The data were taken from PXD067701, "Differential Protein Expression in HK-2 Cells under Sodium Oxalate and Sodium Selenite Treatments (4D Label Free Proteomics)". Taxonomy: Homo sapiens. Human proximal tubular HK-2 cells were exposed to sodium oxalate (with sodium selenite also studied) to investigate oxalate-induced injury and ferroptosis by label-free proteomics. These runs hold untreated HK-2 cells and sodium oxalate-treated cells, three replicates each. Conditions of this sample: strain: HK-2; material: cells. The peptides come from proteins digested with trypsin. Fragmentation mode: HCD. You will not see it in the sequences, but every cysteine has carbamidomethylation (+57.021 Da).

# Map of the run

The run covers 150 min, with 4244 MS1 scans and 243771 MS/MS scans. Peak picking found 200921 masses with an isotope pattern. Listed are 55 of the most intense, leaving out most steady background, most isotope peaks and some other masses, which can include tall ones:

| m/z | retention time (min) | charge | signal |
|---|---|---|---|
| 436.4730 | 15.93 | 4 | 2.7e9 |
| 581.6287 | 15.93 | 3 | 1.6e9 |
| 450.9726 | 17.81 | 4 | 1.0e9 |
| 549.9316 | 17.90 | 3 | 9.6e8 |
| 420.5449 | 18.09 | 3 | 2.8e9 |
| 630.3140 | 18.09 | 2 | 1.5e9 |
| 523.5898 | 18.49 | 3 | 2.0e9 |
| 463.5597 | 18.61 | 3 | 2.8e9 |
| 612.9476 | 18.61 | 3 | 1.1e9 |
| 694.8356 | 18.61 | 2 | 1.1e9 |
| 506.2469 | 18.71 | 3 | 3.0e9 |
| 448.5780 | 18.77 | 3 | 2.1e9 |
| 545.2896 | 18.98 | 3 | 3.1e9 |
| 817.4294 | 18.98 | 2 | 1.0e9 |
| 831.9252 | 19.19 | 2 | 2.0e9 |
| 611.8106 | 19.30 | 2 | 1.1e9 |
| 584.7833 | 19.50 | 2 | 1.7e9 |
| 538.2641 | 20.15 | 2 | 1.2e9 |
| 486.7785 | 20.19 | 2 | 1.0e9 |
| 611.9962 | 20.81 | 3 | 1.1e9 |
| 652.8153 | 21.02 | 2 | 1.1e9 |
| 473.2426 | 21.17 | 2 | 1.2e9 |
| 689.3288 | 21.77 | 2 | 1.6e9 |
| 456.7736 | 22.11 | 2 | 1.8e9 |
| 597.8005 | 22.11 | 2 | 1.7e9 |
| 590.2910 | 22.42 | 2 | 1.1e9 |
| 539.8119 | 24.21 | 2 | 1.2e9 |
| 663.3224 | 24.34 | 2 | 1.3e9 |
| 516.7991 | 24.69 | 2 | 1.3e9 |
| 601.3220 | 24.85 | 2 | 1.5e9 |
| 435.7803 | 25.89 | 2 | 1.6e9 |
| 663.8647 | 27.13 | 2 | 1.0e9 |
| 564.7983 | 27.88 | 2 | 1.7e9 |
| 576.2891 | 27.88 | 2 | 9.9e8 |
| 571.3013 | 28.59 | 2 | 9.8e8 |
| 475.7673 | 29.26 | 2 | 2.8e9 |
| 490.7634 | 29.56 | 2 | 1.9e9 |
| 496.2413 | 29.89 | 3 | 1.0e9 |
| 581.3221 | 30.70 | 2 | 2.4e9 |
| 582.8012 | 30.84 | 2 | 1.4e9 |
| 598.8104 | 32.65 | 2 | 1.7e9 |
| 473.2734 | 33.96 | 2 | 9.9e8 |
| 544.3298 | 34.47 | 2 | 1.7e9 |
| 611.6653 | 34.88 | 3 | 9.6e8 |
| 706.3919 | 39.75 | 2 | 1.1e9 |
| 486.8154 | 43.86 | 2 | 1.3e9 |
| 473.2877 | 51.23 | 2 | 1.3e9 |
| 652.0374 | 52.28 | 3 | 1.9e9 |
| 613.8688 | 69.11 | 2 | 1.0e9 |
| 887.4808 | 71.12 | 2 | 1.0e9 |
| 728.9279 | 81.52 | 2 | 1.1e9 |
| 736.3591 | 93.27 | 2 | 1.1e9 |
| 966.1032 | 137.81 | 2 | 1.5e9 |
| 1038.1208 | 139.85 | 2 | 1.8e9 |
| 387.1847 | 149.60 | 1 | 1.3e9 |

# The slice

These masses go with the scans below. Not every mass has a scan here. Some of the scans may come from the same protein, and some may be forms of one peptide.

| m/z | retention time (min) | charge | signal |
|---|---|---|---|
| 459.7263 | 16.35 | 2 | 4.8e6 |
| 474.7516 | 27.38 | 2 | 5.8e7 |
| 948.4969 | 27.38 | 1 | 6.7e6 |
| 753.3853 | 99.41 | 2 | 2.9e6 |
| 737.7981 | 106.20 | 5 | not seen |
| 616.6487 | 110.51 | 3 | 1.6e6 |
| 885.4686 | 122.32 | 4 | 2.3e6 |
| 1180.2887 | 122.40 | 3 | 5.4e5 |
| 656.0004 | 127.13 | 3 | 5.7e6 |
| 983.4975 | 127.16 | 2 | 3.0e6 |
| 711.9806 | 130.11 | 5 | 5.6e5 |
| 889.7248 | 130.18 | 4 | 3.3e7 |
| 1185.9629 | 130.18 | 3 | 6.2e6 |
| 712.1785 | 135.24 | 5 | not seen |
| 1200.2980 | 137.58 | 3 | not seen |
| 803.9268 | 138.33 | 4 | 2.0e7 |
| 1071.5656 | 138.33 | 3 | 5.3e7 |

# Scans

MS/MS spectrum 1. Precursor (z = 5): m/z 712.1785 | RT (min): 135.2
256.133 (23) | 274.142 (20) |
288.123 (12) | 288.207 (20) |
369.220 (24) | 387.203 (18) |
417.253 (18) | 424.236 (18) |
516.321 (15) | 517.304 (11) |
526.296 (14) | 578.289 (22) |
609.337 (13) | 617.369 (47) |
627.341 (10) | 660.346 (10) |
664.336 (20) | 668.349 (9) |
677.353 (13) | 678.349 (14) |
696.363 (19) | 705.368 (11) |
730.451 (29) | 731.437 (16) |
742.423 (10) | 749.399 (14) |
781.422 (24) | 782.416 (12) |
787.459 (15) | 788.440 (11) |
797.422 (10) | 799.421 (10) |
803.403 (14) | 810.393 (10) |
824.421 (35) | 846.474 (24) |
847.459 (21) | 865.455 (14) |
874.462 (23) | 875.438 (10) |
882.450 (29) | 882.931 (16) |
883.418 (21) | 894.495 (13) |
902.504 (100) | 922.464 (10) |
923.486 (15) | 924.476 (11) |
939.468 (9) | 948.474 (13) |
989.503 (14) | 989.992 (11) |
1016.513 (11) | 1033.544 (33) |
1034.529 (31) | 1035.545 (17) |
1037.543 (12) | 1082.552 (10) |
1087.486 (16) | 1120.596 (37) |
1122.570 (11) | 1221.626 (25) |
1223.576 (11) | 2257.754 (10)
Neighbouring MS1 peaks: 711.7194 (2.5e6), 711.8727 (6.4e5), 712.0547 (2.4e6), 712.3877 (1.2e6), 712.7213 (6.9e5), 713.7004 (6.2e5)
Ranking:
1. QSKPVTTPEEIAQVATISAN[Deamidated]GDKEIGNIISDAMK - 0.30
Protein: 60 kDa heat shock protein, mitochondrial (HSPD1, P10809), if the peptide is right
Peak assignments:
ion	m/z
y17++	882.450
y24-H2O++	1221.626
b15-H2O++	781.422
y6	664.336
b13-H2O++	696.363
y19++	989.503
y15++	803.403
y9	948.474
b13++	705.368
y20-NH3++	1016.513
b7	742.423

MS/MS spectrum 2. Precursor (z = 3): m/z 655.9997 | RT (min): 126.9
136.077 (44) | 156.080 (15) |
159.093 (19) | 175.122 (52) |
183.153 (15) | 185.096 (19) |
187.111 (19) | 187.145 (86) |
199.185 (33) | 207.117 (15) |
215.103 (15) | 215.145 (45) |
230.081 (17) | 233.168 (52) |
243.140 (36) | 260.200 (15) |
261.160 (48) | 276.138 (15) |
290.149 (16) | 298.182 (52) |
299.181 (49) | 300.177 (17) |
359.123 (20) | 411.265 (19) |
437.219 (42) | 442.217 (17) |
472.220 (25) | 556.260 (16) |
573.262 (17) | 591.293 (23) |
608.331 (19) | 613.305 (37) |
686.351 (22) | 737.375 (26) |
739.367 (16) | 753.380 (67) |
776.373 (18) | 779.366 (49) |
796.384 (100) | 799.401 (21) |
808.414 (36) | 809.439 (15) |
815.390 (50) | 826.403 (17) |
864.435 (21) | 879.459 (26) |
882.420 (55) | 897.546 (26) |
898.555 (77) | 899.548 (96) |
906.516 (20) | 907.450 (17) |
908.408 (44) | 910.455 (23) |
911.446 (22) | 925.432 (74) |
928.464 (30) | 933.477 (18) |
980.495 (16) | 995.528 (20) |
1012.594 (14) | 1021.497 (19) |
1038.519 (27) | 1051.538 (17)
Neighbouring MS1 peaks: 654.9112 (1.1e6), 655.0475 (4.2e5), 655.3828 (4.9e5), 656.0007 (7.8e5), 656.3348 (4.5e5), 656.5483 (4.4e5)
Ranking:
1. TLNDELEIIEGMK[Carbamyl]FDR - 0.90
Protein: 60 kDa heat shock protein, mitochondrial (HSPD1, P10809)
Peak assignments:
ion	m/z
y6	796.384
a2	187.145
y7	925.432
y12-NH3++	753.380
y1	175.122
b7	815.390
y6-NH3	779.366
b2	215.145
y7-NH3	908.408
y3	437.219
b8	928.464
y8	1038.519
b8-H2O	910.455
y4-NH3	591.293
b6	686.351
b8-NH3	911.446
int. NDE	359.123
y4	608.331
y8-NH3	1021.497
b5	573.262
y5	739.367
y2	290.149

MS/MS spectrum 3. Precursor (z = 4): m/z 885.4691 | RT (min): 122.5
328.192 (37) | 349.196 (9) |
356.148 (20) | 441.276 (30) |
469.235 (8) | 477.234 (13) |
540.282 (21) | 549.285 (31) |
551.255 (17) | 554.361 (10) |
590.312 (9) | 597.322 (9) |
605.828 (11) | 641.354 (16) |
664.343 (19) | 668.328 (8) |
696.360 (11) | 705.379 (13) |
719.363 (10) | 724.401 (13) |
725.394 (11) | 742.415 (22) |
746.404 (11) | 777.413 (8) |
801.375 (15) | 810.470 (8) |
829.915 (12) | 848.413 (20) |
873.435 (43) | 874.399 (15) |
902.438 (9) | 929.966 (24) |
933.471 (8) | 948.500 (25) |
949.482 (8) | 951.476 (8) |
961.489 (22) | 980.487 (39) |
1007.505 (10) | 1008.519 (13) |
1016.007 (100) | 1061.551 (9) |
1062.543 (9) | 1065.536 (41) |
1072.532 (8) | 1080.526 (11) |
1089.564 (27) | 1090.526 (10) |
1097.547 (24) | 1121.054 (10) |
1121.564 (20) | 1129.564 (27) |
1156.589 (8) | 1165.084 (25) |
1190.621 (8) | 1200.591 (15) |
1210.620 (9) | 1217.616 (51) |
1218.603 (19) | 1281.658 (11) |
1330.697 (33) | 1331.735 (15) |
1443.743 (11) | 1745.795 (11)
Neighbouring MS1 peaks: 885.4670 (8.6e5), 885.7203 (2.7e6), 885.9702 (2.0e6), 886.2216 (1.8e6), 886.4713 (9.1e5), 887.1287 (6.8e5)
Ranking:
1. [Gln->pyro-Glu]-QSKPVTTPEEIAQVATISANGDKEIGNIISDAMK - 0.90
Protein: 60 kDa heat shock protein, mitochondrial (HSPD1, P10809)
Peak assignments:
ion	m/z
b20-H2O++	1016.007
y8-H2O	873.435
y21-NH3++	1065.536
y19-NH3++	980.487
y22-NH3++	1129.564
y23-NH3++	1165.084
y9	948.500
y18-NH3++	929.966
int. PEE	356.148
y6	664.343
y5	551.255
y16-NH3++	829.915
b7	725.394
b10	1080.526
b14++	746.404
y3	349.196
b11++	597.322
y10	1061.551
int. PEEIAQ	668.328
y7	777.413
b9	951.476
b9-H2O	933.471
int. PEEI	469.235
y11	1190.621
Likely co-fragmented peptide: IDVLLQQIEELGSEGK [z=2] - b3 328.192, b4 441.276, y5 477.234, b5 554.361, y7 719.363, y8 848.413, y9 961.489, y11 1217.616, y12 1330.697

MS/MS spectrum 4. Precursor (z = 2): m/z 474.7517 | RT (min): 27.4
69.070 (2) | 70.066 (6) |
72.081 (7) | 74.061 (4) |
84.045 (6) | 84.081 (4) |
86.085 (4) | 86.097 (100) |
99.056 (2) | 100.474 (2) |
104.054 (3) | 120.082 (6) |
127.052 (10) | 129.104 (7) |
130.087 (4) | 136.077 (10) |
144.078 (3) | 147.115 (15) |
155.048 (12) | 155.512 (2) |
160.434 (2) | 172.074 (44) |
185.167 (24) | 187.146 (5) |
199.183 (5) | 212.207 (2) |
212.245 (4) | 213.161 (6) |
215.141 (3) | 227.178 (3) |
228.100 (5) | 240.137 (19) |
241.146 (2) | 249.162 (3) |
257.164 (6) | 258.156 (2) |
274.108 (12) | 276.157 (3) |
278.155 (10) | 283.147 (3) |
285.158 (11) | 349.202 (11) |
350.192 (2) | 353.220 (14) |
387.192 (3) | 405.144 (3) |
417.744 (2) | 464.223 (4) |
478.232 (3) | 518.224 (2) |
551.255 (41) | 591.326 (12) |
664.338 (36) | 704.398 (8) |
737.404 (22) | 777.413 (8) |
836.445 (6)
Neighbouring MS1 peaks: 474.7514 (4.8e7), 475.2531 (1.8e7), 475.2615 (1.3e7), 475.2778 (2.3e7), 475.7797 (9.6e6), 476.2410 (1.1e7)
Against scan 3, this peptide measures about 2590.36 Da lighter. Shared peaks include that scan's y5, y6 and y7.
Ranking:
1. GNIISDAMK - 0.99
Protein: 60 kDa heat shock protein, mitochondrial (HSPD1, P10809)
Peak assignments:
ion	m/z
Imm-L/I	86.097
b2	172.074
y5	551.255
y6	664.338
y1	147.115
int. SDA	274.108
b2-NH3	155.048
b3	285.158
y2	278.155
y7	777.413
y1-H2O	129.104
a3	257.164
int. II-CO	199.183
y1-NH3	130.087
Imm-K-NH3	84.081
y4	464.223
a2	144.078
int. ISDA	387.192
Imm-M	104.054
int. II	227.178
int. SDAM	405.144

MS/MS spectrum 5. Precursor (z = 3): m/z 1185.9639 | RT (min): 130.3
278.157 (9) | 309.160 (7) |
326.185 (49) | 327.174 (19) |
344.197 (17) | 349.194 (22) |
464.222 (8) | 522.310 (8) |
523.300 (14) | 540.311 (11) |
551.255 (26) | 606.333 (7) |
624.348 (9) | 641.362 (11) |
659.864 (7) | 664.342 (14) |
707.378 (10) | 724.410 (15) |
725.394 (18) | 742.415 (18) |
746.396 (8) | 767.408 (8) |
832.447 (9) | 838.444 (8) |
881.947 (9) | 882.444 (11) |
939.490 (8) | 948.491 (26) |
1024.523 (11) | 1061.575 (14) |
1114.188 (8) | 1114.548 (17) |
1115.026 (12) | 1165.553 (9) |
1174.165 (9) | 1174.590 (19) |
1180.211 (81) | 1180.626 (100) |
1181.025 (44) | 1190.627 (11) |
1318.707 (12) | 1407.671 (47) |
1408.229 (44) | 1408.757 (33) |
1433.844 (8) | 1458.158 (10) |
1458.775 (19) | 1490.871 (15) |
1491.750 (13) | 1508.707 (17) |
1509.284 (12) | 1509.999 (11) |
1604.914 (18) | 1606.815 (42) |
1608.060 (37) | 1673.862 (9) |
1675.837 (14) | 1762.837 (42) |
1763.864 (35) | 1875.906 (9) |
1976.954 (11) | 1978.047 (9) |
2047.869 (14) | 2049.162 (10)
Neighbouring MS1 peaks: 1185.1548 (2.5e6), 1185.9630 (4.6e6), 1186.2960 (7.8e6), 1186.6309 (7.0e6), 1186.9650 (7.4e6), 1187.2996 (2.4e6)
Against scan 3, this peptide measures about 17.02 Da heavier. The peaks in common include scan 3's y3, y5, y6, y9 and y11. Shifted by that mass: scan 3's b7 to 742.415.
Ranking:
1. QSKPVTTPEEIAQVATISANGDKEIGNIISDAMK - 0.90
Protein: 60 kDa heat shock protein, mitochondrial (HSPD1, P10809)
Peak assignments:
ion	m/z
b3-H2O	326.185
y31++	1606.815
y9	948.491
y5	551.255
y3	349.194
b3-NH3	327.174
b7-NH3	725.394
b7	742.415
b3	344.197
b7-H2O	724.410
y10	1061.575
y6	664.342
b5-NH3	523.300
y16	1675.837
b14-NH3	1491.750
y12	1318.707
y11	1190.627
y17++ iso1	882.444
y20++	1024.523
b5	540.311
b6	641.362
y17++	881.947
y2	278.157
b16-NH3++	832.447
b6-NH3	624.348
b5-H2O	522.310
y4	464.222
b14-NH3++	746.396
y12++	659.864

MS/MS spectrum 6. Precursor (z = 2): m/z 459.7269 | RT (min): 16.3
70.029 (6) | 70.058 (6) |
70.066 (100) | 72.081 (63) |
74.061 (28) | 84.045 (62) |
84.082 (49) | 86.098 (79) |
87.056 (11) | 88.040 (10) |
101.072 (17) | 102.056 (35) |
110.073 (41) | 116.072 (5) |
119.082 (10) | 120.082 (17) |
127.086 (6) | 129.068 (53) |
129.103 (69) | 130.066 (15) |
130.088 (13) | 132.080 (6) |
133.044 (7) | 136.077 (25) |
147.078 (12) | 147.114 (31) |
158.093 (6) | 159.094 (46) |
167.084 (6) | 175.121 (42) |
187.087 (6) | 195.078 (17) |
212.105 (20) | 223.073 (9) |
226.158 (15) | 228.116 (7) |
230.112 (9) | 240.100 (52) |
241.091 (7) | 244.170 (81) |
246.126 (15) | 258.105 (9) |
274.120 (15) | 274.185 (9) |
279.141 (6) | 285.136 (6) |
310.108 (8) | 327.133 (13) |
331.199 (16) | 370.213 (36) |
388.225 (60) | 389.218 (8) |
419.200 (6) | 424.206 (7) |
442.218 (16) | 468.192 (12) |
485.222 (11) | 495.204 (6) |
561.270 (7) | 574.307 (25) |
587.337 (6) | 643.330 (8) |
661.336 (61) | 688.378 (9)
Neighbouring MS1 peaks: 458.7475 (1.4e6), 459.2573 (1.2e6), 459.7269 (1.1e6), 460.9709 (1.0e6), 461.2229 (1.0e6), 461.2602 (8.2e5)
Ranking:
1. EQSWGSPK - 0.99
Protein: 60 kDa heat shock protein, mitochondrial (HSPD1, P10809)
Peak assignments:
ion	m/z
Imm-P	70.066
y2	244.170
y1-H2O	129.103
Imm-E-H2O	84.045
y6	661.336
y4	388.225
b2-H2O	240.100
Imm-K-NH3	84.082
Imm-W	159.094
y4-H2O	370.213
a1	102.056
y1	147.114
y5	574.307
Imm-Q	101.072
y3	331.199
int. SW-CO	246.126
y2-H2O	226.158
int. SW	274.120
b3-H2O	327.133
y1-NH3	130.088
b2	258.105
a2	230.112
y6-H2O	643.330
y5-NH3++	279.141

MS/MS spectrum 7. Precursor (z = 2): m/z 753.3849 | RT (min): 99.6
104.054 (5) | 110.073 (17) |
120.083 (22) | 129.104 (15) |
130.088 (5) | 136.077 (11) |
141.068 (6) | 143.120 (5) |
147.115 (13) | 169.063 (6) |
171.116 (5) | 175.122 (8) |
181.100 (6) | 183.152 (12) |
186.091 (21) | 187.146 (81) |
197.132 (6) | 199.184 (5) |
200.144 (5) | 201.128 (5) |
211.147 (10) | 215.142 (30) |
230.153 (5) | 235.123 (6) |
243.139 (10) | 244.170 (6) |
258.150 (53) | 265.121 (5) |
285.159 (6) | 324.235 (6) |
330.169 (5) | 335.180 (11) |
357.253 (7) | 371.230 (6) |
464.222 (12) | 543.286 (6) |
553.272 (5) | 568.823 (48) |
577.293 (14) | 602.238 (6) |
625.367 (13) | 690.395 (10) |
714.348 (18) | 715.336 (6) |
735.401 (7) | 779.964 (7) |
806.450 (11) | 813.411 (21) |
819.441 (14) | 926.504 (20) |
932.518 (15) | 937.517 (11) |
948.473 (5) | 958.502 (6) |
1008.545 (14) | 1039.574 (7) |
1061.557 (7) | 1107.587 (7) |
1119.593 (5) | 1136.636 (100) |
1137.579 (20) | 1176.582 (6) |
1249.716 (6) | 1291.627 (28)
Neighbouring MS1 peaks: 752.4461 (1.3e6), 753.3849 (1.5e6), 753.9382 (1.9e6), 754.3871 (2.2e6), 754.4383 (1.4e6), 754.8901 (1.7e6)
Ranking:
1. TLN[Deamidated]DELEIIEGMK - 0.99
Protein: 60 kDa heat shock protein, mitochondrial (HSPD1, P10809)
Peak assignments:
ion	m/z
a2	187.146
b2	215.142
y11	1291.627
y1-H2O	129.104
y8	932.518
y7	819.441
y5	577.293
y1	147.115
y4	464.222
y3	335.180
y6	690.395
y9	1061.557
y10	1176.582
b2-H2O	197.132
Imm-M	104.054
b3	330.169
y1-NH3	130.088

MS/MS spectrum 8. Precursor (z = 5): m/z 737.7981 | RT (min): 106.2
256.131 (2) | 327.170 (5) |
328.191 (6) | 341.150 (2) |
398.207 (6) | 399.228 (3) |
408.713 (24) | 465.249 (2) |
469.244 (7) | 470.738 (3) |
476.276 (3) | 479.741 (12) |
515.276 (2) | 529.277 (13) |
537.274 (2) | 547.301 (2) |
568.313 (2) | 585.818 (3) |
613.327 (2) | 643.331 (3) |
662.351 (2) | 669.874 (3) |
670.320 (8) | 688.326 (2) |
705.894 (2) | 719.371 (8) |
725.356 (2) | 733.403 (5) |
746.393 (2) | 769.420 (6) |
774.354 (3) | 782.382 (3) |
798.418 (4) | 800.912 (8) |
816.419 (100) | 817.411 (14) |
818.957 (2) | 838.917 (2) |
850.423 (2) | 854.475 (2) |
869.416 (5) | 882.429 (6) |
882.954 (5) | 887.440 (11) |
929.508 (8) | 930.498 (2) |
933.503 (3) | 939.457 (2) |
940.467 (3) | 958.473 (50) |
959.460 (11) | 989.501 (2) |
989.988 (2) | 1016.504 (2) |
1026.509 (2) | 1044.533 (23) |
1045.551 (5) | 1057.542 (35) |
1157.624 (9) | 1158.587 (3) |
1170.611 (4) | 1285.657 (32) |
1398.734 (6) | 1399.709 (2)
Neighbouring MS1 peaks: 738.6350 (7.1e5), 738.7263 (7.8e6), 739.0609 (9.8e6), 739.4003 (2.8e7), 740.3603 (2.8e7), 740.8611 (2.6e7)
Ranking: no peptide assigned

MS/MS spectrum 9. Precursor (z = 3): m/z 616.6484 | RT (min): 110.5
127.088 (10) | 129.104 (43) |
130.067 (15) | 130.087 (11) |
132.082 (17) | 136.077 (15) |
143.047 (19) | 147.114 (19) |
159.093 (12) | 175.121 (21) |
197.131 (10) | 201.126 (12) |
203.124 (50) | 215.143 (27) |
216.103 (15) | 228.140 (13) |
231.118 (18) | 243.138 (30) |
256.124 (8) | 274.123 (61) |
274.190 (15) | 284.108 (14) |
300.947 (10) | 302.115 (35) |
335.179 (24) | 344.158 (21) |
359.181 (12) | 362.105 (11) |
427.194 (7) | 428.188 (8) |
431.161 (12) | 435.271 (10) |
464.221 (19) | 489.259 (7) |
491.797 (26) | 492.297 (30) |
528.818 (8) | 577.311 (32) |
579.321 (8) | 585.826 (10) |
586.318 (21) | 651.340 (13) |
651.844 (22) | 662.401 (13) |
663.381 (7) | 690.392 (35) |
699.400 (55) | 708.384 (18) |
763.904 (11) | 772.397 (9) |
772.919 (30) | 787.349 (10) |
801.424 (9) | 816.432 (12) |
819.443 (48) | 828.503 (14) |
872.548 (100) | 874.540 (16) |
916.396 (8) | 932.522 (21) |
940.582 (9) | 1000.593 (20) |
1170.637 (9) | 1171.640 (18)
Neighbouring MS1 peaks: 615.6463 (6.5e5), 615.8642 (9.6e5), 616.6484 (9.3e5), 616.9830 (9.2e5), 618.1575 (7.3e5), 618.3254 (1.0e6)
Against scan 7, this peptide measures about 342.17 Da heavier. Recurring here: scan 7's y1, y3, y4, y6, y7 and y8.
Ranking:
1. DGK[Carbamyl]TLNDELEIIEGMK - 0.85
Protein: 60 kDa heat shock protein, mitochondrial (HSPD1, P10809)
Peak assignments:
ion	m/z
y7	819.443
y1-H2O	129.104
y6	690.392
y5	577.311
y3	335.179
b3	344.158
y8	932.522
y4	464.221
y1	147.114
y1-NH3	130.087
b7	787.349
y7-H2O	801.424
b8	916.396
b4-NH3	428.188
b4-H2O	427.194

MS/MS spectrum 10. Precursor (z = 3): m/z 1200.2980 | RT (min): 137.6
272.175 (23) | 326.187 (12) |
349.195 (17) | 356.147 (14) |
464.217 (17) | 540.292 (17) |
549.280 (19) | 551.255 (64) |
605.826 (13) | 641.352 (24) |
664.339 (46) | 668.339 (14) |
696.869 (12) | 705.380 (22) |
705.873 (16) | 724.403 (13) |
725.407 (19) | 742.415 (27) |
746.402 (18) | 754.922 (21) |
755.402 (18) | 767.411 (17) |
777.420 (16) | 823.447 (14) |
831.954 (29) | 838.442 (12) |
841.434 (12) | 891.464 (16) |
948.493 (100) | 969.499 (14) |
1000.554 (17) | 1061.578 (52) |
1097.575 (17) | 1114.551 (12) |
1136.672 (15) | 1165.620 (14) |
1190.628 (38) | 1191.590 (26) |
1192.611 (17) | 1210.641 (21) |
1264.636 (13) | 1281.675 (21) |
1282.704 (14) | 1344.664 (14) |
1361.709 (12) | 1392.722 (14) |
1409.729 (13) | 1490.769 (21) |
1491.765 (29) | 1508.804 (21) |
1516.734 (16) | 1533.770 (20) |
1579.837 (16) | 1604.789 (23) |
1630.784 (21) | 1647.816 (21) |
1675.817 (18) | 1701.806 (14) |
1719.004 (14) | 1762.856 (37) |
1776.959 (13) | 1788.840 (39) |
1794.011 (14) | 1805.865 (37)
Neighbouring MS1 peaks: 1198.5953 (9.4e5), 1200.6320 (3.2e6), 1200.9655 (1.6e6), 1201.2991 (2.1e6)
Against scan 5, the neutral mass is about 43.00 Da heavier. Shared peaks include that scan's b7, y3, y4, y5, y6, y9, y10 and y11. Shifted by that mass: scan 5's y12 to 1361.709.
Ranking:
1. QSKPVTTPEEIAQVATISANGDK[Carbamyl]EIGNIISDAMK - 0.90
Protein: 60 kDa heat shock protein, mitochondrial (HSPD1, P10809)
Peak assignments:
ion	m/z
y9	948.493
y5	551.255
y10	1061.578
y6	664.339
y17-NH3	1788.840
y11	1190.628
y17	1805.865
b14-NH3	1491.765
b16-H2O++	831.954
b7	742.415
b6	641.352
b13++	705.380
b14	1508.804
y15	1647.816
b14++	754.922
b14-H2O	1490.769
b12	1281.675
y15-NH3	1630.784
b11	1210.641
y14	1533.770
b10++	549.280
b14-NH3++	746.402
y3	349.195
b10	1097.575
y4	464.217
b11-H2O	1192.611
y7	777.420
y8	891.464
y14-NH3	1516.734
b15	1579.837
b13-NH3	1392.722
b17	1794.011
y12-NH3	1344.664
int. PEE	356.147
y16-NH3	1701.806
b7-H2O	724.403
b12-NH3	1264.636
b11++	605.826
b13	1409.729
b17-NH3	1776.959
y12	1361.709
b13-NH3++	696.869
b3-H2O	326.187

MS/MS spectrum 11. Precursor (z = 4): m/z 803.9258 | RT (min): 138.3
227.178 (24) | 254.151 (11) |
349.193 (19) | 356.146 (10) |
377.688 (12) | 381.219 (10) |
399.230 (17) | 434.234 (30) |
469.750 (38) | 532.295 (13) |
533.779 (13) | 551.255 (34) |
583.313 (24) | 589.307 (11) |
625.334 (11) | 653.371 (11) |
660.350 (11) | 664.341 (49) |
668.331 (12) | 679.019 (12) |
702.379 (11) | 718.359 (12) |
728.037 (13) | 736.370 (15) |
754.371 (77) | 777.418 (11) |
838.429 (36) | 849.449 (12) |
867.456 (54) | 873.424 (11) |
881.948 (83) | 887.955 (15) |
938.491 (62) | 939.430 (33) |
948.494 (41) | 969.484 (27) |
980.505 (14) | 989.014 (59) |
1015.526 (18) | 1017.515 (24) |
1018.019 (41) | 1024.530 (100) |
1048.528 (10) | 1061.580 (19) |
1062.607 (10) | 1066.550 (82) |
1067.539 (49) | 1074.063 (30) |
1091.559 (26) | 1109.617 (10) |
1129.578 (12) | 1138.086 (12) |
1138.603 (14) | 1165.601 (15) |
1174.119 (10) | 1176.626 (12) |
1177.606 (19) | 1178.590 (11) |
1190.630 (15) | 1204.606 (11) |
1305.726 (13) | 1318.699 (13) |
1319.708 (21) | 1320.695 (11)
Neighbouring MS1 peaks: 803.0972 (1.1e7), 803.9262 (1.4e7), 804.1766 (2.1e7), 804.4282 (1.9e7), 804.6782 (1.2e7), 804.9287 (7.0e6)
Against scan 5, the neutral mass is about 343.20 Da lighter. The peaks in common include scan 5's y5, y6, y9, y10, y11, y12, y17++ and y20++. Moved by the same mass: that scan's b7 to 399.230 (b4 here).
Ranking:
1. PVTTPEEIAQVATISANGDKEIGNIISDAMK - 0.99
Protein: 60 kDa heat shock protein, mitochondrial (HSPD1, P10809)
Peak assignments:
ion	m/z
y20++	1024.530
y17++	881.948
b10	1066.550
b7	754.371
b9	938.491
y19++	989.014
b8	867.456
y6	664.341
b21-H2O++	1067.539
y9	948.494
y16++	838.429
y5	551.255
y21++	1074.063
int. II	227.178
b13-H2O	1319.708
y3	349.193
y10	1061.580
y20-H2O++	1015.526
b4	399.230
b7-H2O	736.370
y11	1190.630
y19-NH3++	980.505
y12	1318.699
y22++	1138.086
y22-NH3++	1129.578
b8-H2O	849.449
int. PEEIAQ	668.331
b13-NH3	1320.695
b6	625.334
y7	777.418
y17-NH3++	873.424
b10-H2O	1048.528
b4-H2O	381.219

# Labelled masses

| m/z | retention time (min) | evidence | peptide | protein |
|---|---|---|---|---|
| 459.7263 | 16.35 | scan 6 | EQSWGSPK | HSPD1 |
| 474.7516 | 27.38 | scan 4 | GNIISDAMK | HSPD1 |
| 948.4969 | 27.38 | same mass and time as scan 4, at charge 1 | GNIISDAMK | HSPD1 |
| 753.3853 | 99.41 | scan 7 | TLN[Deamidated]DELEIIEGMK | HSPD1 |
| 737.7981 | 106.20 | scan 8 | no label | - |
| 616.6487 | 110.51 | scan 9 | DGK[Carbamyl]TLNDELEIIEGMK | HSPD1 |
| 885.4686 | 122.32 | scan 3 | [Gln->pyro-Glu]-QSKPVTTPEEIAQVATISANGDKEIGNIISDAMK | HSPD1 |
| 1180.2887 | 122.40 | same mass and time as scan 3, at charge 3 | [Gln->pyro-Glu]-QSKPVTTPEEIAQVATISANGDKEIGNIISDAMK | HSPD1 |
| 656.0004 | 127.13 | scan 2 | TLNDELEIIEGMK[Carbamyl]FDR | HSPD1 |
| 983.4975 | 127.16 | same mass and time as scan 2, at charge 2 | TLNDELEIIEGMK[Carbamyl]FDR | HSPD1 |
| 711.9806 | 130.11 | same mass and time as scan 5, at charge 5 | QSKPVTTPEEIAQVATISANGDKEIGNIISDAMK | HSPD1 |
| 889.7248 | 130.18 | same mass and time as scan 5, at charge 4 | QSKPVTTPEEIAQVATISANGDKEIGNIISDAMK | HSPD1 |
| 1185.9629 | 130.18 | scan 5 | QSKPVTTPEEIAQVATISANGDKEIGNIISDAMK | HSPD1 |
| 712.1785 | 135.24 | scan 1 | QSKPVTTPEEIAQVATISAN[Deamidated]GDKEIGNIISDAMK (only a guess) | HSPD1, if the peptide is right |
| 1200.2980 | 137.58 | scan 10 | QSKPVTTPEEIAQVATISANGDK[Carbamyl]EIGNIISDAMK | HSPD1 |
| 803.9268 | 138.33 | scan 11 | PVTTPEEIAQVATISANGDKEIGNIISDAMK | HSPD1 |
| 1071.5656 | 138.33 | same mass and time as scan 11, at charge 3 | PVTTPEEIAQVATISANGDKEIGNIISDAMK | HSPD1 |

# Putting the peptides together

- Scans 2, 3, 4, 5, 6, 7, 9, 10 and 11: 7 peptides of 60 kDa heat shock protein, mitochondrial (HSPD1, P10809). These scans cover residues 65-72, 158-191 and 203-221 of its 573 residues. Scan 1 may belong here too.